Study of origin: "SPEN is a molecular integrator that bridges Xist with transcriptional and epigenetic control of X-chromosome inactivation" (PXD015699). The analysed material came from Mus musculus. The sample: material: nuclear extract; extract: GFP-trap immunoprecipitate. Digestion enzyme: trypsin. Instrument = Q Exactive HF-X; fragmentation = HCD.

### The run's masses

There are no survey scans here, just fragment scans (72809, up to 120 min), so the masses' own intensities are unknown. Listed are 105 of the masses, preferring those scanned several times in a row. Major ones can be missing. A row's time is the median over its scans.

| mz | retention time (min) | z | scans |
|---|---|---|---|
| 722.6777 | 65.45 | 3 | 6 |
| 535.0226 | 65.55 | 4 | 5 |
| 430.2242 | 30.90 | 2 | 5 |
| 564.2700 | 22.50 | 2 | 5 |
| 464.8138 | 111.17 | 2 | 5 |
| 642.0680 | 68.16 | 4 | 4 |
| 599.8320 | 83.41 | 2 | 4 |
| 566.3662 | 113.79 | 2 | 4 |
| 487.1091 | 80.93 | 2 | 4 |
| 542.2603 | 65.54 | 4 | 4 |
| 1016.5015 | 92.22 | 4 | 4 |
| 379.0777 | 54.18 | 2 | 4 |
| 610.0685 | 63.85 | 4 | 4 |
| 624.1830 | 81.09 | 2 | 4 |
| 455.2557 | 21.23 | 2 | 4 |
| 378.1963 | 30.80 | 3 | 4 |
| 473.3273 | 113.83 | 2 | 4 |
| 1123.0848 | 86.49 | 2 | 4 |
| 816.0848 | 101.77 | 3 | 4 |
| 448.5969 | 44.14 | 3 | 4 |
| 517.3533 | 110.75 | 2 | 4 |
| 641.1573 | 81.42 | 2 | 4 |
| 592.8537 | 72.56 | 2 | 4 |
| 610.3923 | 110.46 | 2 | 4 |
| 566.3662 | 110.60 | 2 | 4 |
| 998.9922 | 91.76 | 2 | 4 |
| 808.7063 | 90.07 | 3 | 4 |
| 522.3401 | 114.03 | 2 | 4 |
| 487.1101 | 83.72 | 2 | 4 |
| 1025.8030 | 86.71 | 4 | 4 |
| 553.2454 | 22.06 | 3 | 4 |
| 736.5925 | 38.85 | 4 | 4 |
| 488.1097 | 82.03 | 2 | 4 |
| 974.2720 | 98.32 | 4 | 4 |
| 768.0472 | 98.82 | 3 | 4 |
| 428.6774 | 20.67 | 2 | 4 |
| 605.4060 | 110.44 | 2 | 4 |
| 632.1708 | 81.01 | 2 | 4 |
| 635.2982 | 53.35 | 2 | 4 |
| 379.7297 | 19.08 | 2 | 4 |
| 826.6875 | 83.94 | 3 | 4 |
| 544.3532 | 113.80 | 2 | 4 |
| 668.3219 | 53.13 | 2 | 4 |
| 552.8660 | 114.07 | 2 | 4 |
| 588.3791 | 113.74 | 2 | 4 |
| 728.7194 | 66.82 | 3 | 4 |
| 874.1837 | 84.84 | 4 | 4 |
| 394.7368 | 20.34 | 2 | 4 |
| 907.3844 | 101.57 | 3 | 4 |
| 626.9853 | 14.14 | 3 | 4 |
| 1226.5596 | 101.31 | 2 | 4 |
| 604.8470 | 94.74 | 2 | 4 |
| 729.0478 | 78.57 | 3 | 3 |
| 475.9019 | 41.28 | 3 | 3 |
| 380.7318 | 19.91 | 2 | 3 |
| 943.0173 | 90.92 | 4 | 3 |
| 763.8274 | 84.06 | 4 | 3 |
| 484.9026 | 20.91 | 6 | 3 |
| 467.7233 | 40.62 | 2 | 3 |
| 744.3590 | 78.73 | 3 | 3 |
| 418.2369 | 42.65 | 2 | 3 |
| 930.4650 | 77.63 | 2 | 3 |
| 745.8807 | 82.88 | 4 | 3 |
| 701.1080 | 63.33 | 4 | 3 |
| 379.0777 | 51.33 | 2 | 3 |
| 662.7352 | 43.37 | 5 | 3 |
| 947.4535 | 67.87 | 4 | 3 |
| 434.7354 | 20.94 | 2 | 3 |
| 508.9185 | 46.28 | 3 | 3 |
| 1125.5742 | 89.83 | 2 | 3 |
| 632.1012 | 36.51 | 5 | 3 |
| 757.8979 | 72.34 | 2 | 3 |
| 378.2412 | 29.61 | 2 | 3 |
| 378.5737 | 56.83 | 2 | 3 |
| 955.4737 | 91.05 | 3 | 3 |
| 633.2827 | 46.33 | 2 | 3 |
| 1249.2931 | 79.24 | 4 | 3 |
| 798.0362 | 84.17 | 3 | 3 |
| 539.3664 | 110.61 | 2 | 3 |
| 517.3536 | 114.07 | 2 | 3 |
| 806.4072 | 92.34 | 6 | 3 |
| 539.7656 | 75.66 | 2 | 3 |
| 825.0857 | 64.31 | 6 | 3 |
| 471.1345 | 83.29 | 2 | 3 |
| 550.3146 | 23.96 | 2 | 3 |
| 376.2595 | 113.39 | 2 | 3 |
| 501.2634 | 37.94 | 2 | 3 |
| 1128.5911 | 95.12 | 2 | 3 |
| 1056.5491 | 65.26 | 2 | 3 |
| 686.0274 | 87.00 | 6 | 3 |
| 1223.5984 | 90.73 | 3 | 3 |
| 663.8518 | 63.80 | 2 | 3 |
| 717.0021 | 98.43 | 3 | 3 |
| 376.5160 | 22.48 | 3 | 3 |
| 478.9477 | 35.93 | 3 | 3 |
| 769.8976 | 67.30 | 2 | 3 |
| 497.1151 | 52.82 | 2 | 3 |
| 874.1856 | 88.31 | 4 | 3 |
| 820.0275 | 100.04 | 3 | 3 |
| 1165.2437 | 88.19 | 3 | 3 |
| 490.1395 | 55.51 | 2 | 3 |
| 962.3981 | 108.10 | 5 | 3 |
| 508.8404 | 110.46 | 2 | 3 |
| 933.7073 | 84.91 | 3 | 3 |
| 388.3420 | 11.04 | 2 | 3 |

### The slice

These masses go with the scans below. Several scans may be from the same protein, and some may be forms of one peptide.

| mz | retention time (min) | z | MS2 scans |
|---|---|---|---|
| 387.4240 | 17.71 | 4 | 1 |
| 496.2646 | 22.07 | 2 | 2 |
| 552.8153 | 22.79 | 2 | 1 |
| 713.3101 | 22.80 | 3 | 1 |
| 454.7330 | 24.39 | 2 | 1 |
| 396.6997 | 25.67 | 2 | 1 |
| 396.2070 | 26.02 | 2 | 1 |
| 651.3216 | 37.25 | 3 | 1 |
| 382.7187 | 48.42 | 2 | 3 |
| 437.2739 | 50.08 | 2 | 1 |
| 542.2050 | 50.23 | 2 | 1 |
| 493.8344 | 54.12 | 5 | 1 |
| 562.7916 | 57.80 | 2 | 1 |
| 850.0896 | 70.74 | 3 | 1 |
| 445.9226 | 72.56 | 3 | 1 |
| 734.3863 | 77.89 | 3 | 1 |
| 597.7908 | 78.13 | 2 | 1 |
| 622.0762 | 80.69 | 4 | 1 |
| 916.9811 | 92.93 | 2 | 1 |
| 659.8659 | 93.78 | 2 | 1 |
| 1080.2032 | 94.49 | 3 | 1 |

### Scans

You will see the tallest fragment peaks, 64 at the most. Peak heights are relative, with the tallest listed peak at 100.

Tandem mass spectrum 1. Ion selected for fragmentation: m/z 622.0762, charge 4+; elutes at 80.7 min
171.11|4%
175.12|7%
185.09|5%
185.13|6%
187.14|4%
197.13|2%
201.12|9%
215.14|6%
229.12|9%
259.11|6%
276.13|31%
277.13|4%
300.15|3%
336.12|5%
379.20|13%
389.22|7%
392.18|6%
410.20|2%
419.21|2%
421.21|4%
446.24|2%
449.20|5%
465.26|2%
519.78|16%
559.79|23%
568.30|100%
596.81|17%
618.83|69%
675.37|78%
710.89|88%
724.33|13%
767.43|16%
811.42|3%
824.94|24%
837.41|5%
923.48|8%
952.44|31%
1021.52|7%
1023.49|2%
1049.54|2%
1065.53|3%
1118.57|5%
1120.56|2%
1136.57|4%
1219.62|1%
Candidates:
1. FQIGDYLDIAITPPNRAPPSSGR (confident, 99%)
Labelled peaks:
ion	m/z
int(IG)	171.11
y1+	175.12
int(PS)	185.09
int(IA)	185.13
int(IT-CO)	187.14
int(IT-H2O)	197.13
int(LD-CO)	201.12
int(IT)	215.14
int(LD)	229.12
b2-NH3+	259.11
b2+	276.13
int(DIA)	300.15
int(GDY)	336.12
y11+++	379.20
b3+	389.22
int(DYL)	392.18
int(TPPN)	410.20
b4+	446.24
int(IGDY)	449.20
int(PPNR)	465.26
y10++	519.78
y11-NH3++	559.79
y11++	568.30
y12++	618.83
y13++	675.37
y14++	710.89
b6+	724.33
y15++	767.43
y16++	824.94
b7+	837.41
y9-H2O+	923.48
b8+	952.44
y10-NH3+	1021.52
b9+	1065.53
b10+	1136.57
y12-NH3+	1219.62

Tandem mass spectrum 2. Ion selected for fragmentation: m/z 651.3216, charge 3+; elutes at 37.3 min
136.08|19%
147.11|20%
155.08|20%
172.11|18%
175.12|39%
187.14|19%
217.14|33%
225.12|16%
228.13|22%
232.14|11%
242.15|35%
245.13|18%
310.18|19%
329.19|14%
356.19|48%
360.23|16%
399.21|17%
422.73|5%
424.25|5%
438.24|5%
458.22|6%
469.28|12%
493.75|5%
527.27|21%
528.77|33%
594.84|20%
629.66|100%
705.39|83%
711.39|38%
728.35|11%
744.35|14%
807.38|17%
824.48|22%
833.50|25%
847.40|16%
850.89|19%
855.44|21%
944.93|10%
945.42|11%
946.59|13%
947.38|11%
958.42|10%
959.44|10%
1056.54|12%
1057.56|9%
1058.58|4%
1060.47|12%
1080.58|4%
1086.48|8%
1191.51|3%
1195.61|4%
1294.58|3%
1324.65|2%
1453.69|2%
Candidates:
1. LQQEEEDQQLALQSHR (confident, 99%)
Labelled peaks:
ion	m/z
y1+	175.12
b2-NH3+	225.12
b2+	242.15
y6++	356.19
y3+	399.21
y4+	527.27
y6+	711.39
y7+	824.48
y14-NH3++	847.40
y9+	1080.58
y10+	1195.61
b11-H2O+	1294.58
y11+	1324.65
y12+	1453.69

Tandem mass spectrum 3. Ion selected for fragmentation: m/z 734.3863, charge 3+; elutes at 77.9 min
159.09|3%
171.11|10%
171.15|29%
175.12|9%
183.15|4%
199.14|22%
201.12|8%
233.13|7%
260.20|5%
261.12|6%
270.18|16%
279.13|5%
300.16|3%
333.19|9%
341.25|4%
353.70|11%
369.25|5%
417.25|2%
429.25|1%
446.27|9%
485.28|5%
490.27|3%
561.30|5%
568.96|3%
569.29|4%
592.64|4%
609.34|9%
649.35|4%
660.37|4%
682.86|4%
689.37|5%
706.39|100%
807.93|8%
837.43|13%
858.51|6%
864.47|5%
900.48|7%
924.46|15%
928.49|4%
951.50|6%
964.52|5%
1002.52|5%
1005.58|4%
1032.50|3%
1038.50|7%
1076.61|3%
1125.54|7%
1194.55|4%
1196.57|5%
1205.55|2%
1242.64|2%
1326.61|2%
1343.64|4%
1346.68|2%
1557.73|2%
Candidates:
1. VVAVFKDVFASNSMPYIGTR (confident, 99%)
Labelled peaks:
ion	m/z
int(VA)	171.11
a2+	171.15
y1+	175.12
b2+	199.14
int(PY-CO)	233.13
int(PY)	261.12
b3+	270.18
y3+	333.19
a4+	341.25
y6++	353.70
b4+	369.25
int(VAVF)	417.25
y4-NH3+	429.25
y4+	446.27
int(VFKD)	490.27
y5+	609.34
b13++	682.86
y6-NH3+	689.37
y6+	706.39
y7+	837.43
b8+	858.51
y8+	924.46
b9+	1005.58
y9+	1038.50
b10+	1076.61
y10+	1125.54
y11+	1196.57
y12-NH3+	1326.61
y12+	1343.64
y14+	1557.73

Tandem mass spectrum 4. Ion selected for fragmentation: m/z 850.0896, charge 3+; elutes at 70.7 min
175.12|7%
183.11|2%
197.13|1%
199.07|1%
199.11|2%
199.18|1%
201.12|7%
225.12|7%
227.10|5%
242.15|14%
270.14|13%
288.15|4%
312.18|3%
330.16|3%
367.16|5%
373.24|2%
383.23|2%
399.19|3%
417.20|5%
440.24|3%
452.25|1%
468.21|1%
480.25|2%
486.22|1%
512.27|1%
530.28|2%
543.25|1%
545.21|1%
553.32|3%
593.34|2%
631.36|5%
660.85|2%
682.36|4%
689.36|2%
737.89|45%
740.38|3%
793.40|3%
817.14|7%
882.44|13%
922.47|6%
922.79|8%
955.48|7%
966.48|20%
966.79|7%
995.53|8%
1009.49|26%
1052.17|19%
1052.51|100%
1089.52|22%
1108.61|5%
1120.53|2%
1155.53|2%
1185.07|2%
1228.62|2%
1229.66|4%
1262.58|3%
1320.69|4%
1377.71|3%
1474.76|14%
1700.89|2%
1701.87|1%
Candidates:
1. ISSLESSGSPEPGPDLLAEELQHR (confident, 98%)
Labelled peaks:
ion	m/z
y1+	175.12
b2-H2O+	183.11
b2+	201.12
b3-H2O+	270.14
b3+	288.15
y2+	312.18
int(SLE)	330.16
int(PGPD)	367.16
b4-H2O+	383.23
int(SSLE)	417.20
y3+	440.24
int(PGPDL)	480.25
b5-H2O+	512.27
b5+	530.28
y4+	553.32
y11++	660.85
y5+	682.36
y12++	689.36
y13++	737.89
y7+	882.44
y18++	966.48
y8+	995.53
y9+	1108.61
y11+	1320.69
y12+	1377.71
y13+	1474.76

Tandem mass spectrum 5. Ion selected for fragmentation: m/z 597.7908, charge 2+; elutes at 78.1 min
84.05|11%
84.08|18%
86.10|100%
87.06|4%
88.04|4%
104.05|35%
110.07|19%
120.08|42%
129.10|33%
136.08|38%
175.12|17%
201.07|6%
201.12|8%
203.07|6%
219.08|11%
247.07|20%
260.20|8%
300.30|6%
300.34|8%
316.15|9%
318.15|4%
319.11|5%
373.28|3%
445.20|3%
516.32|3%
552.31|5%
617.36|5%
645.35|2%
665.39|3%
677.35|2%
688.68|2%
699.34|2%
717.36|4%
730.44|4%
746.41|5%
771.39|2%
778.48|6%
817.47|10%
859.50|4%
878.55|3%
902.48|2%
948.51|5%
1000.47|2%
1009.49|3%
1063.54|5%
Candidates:
1. MDMSLEDIIK (possible, 50%)
2. MDMSLEDILK (possible, 50%)
Labelled peaks (best match):
ion	m/z
imm(E-H2O)	84.05
imm(K-NH3)	84.08
imm(L/I)	86.10
imm(D)	88.04
imm(M)	104.05
y1-H2O+	129.10
int(SL)	201.12
a2+	219.08
b2+	247.07
y2+	260.20
y3+	373.28
y5+	617.36
y6+	730.44
y7+	817.47
y8+	948.51
y9+	1063.54

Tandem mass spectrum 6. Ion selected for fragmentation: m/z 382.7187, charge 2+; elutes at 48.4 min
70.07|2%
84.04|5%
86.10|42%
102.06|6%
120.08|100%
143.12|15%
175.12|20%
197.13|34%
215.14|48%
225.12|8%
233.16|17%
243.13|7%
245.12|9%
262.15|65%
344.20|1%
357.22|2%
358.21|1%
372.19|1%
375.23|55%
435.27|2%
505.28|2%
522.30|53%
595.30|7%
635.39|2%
Candidates: not identified

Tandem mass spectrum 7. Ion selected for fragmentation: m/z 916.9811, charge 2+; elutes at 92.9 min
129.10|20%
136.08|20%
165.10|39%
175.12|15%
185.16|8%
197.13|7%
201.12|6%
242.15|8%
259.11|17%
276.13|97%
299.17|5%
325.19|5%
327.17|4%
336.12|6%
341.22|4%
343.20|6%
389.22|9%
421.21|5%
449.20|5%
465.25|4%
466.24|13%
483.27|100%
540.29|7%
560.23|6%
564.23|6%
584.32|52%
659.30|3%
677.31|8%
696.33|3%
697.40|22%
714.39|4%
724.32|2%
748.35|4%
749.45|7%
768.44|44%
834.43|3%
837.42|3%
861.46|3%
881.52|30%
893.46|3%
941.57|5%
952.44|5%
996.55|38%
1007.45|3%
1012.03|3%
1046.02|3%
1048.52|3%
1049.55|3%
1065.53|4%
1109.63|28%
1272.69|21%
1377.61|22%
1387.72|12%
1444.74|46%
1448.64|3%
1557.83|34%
Compared with scan 1, the neutral mass is about 652.33 Da lighter. Shared peaks include scan 1's b2+, b3+, b6+, b8+, b9+ and y1+.
Candidates:
1. FQIGDYLDIAITPPNR (confident, 99%)
Labelled peaks:
ion	m/z
imm(Y)	136.08
y1+	175.12
int(QI)	242.15
b2-NH3+	259.11
b2+	276.13
int(QIG)	299.17
int(GDY)	336.12
b3+	389.22
int(IGDY)	449.20
y4-NH3+	466.24
y4+	483.27
y5+	584.32
a6+	696.33
y6+	697.40
b6+	724.32
y7+	768.44
y8+	881.52
b8+	952.44
y9+	996.55
b9+	1065.53
y10+	1109.63
y11+	1272.69
y12+	1387.72
y13+	1444.74
y14+	1557.83

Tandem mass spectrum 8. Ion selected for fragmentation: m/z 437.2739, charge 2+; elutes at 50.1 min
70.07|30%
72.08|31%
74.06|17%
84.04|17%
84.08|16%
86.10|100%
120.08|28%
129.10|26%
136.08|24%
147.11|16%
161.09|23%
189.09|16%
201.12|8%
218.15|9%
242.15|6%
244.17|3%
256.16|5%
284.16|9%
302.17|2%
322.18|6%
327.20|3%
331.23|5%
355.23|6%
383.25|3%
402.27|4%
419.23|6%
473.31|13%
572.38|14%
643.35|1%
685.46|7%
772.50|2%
Candidates:
1. TSLVAALAK (confident, 99%)
Labelled peaks:
ion	m/z
imm(V)	72.08
a1+	74.06
imm(K-NH3)	84.08
imm(L/I)	86.10
y1-H2O+	129.10
y1+	147.11
a2+	161.09
b2+	189.09
y2-NH3+	201.12
y2+	218.15
int(VAA)	242.15
int(AAL)	256.16
b3-H2O+	284.16
b3+	302.17
int(AALA)	327.20
y3+	331.23
int(LVAA)	355.23
y4+	402.27
y5+	473.31
y6+	572.38
y7+	685.46
y8+	772.50

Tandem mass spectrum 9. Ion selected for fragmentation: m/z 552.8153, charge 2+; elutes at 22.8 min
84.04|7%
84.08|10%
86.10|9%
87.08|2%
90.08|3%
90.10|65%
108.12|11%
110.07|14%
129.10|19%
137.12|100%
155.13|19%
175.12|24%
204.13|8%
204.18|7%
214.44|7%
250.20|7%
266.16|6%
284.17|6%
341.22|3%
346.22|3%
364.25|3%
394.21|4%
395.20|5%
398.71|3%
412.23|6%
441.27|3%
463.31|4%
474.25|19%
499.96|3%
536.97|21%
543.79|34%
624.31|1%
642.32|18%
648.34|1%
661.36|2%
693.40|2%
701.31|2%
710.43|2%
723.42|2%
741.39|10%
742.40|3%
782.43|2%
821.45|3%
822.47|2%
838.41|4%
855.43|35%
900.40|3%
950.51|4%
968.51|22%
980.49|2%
Candidates:
1. K(+8.01)EQVNTELK(+8.01) (possible, 45%)
Labelled peaks:
ion	m/z
imm(E-H2O)	84.04
imm(L/I)	86.10
y1-H2O+	137.12
y1+	155.13
y2-H2O+	250.20
b2+	266.16
b3+	394.21
y6-H2O+	693.40
y7-H2O+	821.45
b8+	950.51
y8+	968.51

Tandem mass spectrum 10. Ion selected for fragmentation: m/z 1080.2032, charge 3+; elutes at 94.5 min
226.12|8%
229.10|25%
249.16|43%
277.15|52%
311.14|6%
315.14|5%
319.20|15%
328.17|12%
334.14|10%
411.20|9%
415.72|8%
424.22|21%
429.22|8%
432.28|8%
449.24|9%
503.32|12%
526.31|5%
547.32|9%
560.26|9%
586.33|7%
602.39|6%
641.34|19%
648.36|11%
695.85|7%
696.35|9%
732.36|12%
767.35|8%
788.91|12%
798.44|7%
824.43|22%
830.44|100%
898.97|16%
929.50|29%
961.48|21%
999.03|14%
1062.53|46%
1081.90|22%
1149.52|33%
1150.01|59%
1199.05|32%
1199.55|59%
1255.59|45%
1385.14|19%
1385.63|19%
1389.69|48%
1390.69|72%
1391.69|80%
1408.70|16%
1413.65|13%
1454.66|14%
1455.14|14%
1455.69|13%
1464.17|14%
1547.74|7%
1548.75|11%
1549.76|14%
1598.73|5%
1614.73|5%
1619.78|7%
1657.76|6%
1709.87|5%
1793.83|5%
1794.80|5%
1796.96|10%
Candidates:
1. IYFADQNQFDTVSDADLHGLDASIVALTAK (probable, 90%)
Labelled peaks:
ion	m/z
a2+	249.16
b2+	277.15
y3+	319.20
b3+	424.22
y4+	432.28
y5+	503.32
y6+	602.39
y18++	898.97
y20++	999.03

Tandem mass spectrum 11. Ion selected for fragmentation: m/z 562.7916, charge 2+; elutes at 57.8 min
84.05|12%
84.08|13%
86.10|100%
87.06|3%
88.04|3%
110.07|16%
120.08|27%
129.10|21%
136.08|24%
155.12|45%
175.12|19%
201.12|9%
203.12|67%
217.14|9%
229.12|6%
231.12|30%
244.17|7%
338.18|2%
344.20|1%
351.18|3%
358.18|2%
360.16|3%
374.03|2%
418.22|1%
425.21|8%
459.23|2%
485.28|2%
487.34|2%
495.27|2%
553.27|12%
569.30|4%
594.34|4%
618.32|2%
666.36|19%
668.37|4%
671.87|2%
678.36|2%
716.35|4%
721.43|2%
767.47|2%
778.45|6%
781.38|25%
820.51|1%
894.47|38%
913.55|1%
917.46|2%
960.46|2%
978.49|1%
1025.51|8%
Candidates:
1. VMLDLQSYR (confident, 99%)
Labelled peaks:
ion	m/z
imm(Q-NH3)	84.05
imm(L/I)	86.10
imm(D)	88.04
imm(Y)	136.08
y1+	175.12
int(LD-CO)	201.12
a2+	203.12
int(LD)	229.12
b2+	231.12
y2+	338.18
b3+	344.20
int(MLD)	360.16
y3+	425.21
b4+	459.23
y4+	553.27
y5+	666.36
y6+	781.38
y7+	894.47
y8+	1025.51

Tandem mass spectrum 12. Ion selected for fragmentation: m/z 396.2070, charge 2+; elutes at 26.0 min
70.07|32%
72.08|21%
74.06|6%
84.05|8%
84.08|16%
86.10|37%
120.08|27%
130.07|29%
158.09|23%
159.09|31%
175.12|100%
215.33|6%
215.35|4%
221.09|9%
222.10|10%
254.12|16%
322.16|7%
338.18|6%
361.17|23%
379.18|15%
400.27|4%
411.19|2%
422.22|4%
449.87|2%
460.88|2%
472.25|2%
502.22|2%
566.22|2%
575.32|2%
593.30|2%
Candidates: none found

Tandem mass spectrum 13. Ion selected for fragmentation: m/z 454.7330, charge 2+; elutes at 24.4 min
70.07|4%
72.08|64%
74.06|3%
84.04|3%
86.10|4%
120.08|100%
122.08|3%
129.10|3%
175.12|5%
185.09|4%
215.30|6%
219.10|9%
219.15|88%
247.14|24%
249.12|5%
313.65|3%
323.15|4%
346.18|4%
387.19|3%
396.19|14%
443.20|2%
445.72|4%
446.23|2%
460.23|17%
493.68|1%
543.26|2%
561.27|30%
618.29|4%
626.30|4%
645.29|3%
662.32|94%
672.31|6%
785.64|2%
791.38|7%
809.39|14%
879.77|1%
Candidates:
1. VFTTNNGR (confident, 99%)
Labelled peaks:
ion	m/z
imm(V)	72.08
imm(T)	74.06
imm(F)	120.08
y1+	175.12
a2+	219.15
b2+	247.14
int(FT)	249.12
y3+	346.18
y7-H2O++	396.19
y4-NH3+	443.20
precursor-H2O++	445.72
y4+	460.23
y5-H2O+	543.26
y5+	561.27
y6-NH3+	645.29
y6+	662.32
y7-H2O+	791.38
y7+	809.39

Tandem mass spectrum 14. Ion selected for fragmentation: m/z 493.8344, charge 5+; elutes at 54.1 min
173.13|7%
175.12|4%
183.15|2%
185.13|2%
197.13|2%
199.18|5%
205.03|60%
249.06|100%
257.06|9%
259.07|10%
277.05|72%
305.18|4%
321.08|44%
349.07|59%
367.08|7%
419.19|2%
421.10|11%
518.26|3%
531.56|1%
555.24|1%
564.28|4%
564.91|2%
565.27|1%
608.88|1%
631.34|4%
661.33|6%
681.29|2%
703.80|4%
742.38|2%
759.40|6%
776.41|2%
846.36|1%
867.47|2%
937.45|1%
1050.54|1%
Candidates:
1. LSSESHHGGS(+79.97)PIHWVLPAGMSAK (unlikely, 35%)
2. LS(+79.97)SESHHGGSPIHWVLPAGMSAK (unlikely, 5%)
3. LSSES(+79.97)HHGGSPIHWVLPAGMSAK (unlikely, 5%)
4. LSS(+79.97)ESHHGGSPIHWVLPAGMSAK (unlikely, 5%)
Labelled peaks (best match):
ion	m/z
a2+	173.13
y3+	305.18
b14+++	531.56
y6+	564.28
y7+	661.33
b13++	703.80
b15++	846.36

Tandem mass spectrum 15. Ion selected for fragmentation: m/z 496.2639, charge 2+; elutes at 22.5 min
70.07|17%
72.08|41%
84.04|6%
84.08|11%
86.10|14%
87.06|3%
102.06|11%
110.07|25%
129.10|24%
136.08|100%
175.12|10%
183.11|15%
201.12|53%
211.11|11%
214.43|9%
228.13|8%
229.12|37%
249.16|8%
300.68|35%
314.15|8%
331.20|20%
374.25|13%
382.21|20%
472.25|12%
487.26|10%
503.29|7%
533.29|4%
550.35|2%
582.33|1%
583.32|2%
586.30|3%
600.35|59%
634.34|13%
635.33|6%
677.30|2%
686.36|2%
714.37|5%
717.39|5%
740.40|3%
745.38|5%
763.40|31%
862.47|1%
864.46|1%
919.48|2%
Candidates:
1. EVYPEARK (confident, 99%)
Labelled peaks:
ion	m/z
imm(P)	70.07
imm(V)	72.08
imm(E-H2O)	84.04
imm(K-NH3)	84.08
a1+	102.06
y1-H2O+	129.10
imm(Y)	136.08
a2+	201.12
b2-H2O+	211.11
b2+	229.12
y5++	300.68
y3+	374.25
y6++	382.21
precursor-H2O++	487.26
y4+	503.29
y5-H2O+	582.33
y5-NH3+	583.32
y5+	600.35
Apparently also in the isolation window: AGVETTTPSK [z=2] - b3+ 228.13, y3+ 331.20, y5+ 533.29, y6+ 634.34

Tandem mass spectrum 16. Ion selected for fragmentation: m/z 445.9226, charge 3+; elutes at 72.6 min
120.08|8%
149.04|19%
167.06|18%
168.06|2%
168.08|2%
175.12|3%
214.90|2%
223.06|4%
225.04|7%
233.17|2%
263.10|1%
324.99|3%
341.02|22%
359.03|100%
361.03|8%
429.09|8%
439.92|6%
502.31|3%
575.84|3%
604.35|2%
Candidates:
1. QGFIALRDLFR (probable, 90%)
Labelled peaks:
ion	m/z
imm(F)	120.08
b2-H2O+	168.08
y1+	175.12
precursor-H2O+++	439.92
y8++	502.31
y9++	575.84
y10++	604.35

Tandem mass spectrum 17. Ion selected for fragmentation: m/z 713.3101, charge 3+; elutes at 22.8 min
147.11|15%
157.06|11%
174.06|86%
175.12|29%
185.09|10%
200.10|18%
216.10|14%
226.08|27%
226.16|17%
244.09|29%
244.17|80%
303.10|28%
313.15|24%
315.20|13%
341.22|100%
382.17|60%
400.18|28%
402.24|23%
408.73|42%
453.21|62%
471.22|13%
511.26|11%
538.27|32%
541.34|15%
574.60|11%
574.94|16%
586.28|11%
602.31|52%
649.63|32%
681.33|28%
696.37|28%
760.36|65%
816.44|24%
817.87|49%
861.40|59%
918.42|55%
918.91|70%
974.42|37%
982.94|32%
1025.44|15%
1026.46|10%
Candidates:
1. (+42.01)-MENSDSNDKGSDQSAAQRR (confident, 99%)
Labelled peaks:
ion	m/z
b1+	174.06
y1+	175.12
int(AQ)	200.10
int(QS)	216.10
int(EN-H2O)	226.08
int(EN)	244.09
b2+	303.10
y7++	408.73
y10++	538.27
y16+++	574.60
y16+++ iso1	574.94
y11++	602.31
y14++	760.36
y7+	816.44
y15++	817.87
y16++	861.40
y17++	918.42
y17++ iso1	918.91
y18-NH3++	974.42
y18++	982.94

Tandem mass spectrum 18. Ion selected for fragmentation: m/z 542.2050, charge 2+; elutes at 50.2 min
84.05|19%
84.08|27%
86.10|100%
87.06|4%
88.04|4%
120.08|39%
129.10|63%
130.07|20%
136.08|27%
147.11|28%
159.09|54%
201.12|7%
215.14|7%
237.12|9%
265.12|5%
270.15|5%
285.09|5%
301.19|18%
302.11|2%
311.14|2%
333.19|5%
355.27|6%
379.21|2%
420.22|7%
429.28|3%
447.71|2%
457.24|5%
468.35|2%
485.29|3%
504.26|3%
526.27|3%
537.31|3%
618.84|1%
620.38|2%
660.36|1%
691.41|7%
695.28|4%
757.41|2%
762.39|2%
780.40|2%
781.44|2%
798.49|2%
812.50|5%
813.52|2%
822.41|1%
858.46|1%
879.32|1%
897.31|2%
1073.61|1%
Candidates: no reliable match

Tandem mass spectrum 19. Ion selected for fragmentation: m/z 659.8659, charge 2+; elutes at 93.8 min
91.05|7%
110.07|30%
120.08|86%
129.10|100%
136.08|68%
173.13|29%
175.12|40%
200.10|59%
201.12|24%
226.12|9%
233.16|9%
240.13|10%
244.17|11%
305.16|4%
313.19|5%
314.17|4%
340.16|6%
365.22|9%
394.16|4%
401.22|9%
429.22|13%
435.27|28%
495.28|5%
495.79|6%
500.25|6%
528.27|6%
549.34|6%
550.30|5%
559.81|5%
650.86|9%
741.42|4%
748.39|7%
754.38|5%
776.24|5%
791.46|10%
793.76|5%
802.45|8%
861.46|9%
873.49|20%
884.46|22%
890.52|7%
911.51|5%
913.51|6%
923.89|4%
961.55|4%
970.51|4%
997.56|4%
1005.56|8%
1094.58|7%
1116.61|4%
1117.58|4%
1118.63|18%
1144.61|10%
Candidates:
1. (-17.03)-QGFIALRDLFR (confident, 99%)
Labelled peaks:
ion	m/z
imm(F)	120.08
y1+	175.12
y2-NH3+	305.16
a4+	401.22
b4+	429.22
y3+	435.27
b5+	500.25
y4+	550.30
precursor-H2O++	650.86
y6-NH3+	802.45
y7-NH3+	873.49
b8+	884.46
y7+	890.52
b10+	1144.61
Apparently also in the isolation window: AQLDVLEALFAK [z=2] - b2+ 200.10, b3+ 313.19, y3+ 365.22, y5+ 549.34, y7+ 791.46, y9+ 1005.56

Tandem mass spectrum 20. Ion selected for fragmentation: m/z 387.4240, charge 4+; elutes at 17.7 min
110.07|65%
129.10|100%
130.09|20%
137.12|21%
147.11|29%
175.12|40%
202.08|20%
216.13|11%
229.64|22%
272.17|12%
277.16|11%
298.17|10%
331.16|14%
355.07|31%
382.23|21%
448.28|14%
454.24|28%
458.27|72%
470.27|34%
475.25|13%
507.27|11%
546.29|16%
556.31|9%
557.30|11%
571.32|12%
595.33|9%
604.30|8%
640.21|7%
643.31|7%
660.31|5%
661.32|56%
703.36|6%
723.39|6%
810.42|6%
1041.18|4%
Candidates: unidentified

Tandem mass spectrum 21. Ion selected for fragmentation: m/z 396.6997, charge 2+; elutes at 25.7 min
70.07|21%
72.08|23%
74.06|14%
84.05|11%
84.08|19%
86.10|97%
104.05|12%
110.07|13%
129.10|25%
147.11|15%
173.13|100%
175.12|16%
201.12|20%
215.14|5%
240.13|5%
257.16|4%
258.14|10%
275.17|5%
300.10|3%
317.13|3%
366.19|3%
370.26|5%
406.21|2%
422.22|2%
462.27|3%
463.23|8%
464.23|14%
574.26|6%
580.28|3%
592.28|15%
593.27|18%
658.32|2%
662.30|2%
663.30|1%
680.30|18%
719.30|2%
Candidates:
1. SLEGMQK (confident, 99%)
Labelled peaks:
ion	m/z
imm(E-H2O)	84.05
imm(K-NH3)	84.08
imm(L/I)	86.10
imm(M)	104.05
y1-H2O+	129.10
y1+	147.11
a2+	173.13
b2+	201.12
y2-H2O+	257.16
y2-NH3+	258.14
y2+	275.17
int(GMQ)	317.13
y3+	406.21
y4+	463.23
y5-H2O+	574.26
y5+	592.28

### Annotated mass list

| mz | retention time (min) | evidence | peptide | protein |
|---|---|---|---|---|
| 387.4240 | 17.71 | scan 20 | unknown | - |
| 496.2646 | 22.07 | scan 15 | EVYPEARK | Sap18 |
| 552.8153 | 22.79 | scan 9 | K(+8.01)EQVNTELK(+8.01) (only a guess) | Ncoa6, if the peptide is right |
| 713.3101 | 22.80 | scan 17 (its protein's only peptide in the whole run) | (+42.01)-MENSDSNDKGSDQSAAQRR | Rlim (rests on one peptide) |
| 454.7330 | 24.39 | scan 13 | VFTTNNGR | Sap18 |
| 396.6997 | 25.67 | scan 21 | SLEGMQK | Anapc7 |
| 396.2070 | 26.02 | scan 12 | unknown | - |
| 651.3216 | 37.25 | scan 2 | LQQEEEDQQLALQSHR | Rnf169 |
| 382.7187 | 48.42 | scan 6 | unknown | - |
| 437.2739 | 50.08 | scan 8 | TSLVAALAK | Mdn1 |
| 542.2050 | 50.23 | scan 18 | unknown | - |
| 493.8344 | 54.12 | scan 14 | LSSESHHGGS(+79.97)PIHWVLPAGMSAK (only a guess) | Ythdc1, if the peptide is right |
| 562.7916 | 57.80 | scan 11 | VMLDLQSYR | Mdn1 |
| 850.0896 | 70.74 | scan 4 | ISSLESSGSPEPGPDLLAEELQHR | Pkn3 |
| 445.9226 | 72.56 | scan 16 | QGFIALRDLFR | Mdn1 |
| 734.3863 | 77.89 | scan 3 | VVAVFKDVFASNSMPYIGTR | Mdn1 |
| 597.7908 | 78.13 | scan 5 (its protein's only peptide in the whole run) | MDMSLEDIIK (I or L uncertain) | Alyreffm5 (rests on one peptide) |
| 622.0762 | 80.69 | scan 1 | FQIGDYLDIAITPPNRAPPSSGR | Sap18 |
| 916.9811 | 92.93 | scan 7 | FQIGDYLDIAITPPNR | Sap18 |
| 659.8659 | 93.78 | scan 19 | (-17.03)-QGFIALRDLFR | Mdn1 |
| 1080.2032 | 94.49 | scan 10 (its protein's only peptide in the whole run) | IYFADQNQFDTVSDADLHGLDASIVALTAK | Psmc3ip (rests on one peptide) |

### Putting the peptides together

- Scans 1, 7, 13 and 15: 4 peptides of Histone deacetylase complex subunit SAP18 (Sap18, O55128). These scans cover residues 32-39, 75-82 and 127-149 of its 153 residues.
- Scans 3, 8, 11, 16 and 19: 4 peptides of Midasin (Mdn1, A2ANY6). These scans cover residues 1245-1253, 1263-1273, 1755-1763 and 1985-2004 of its 5589 residues.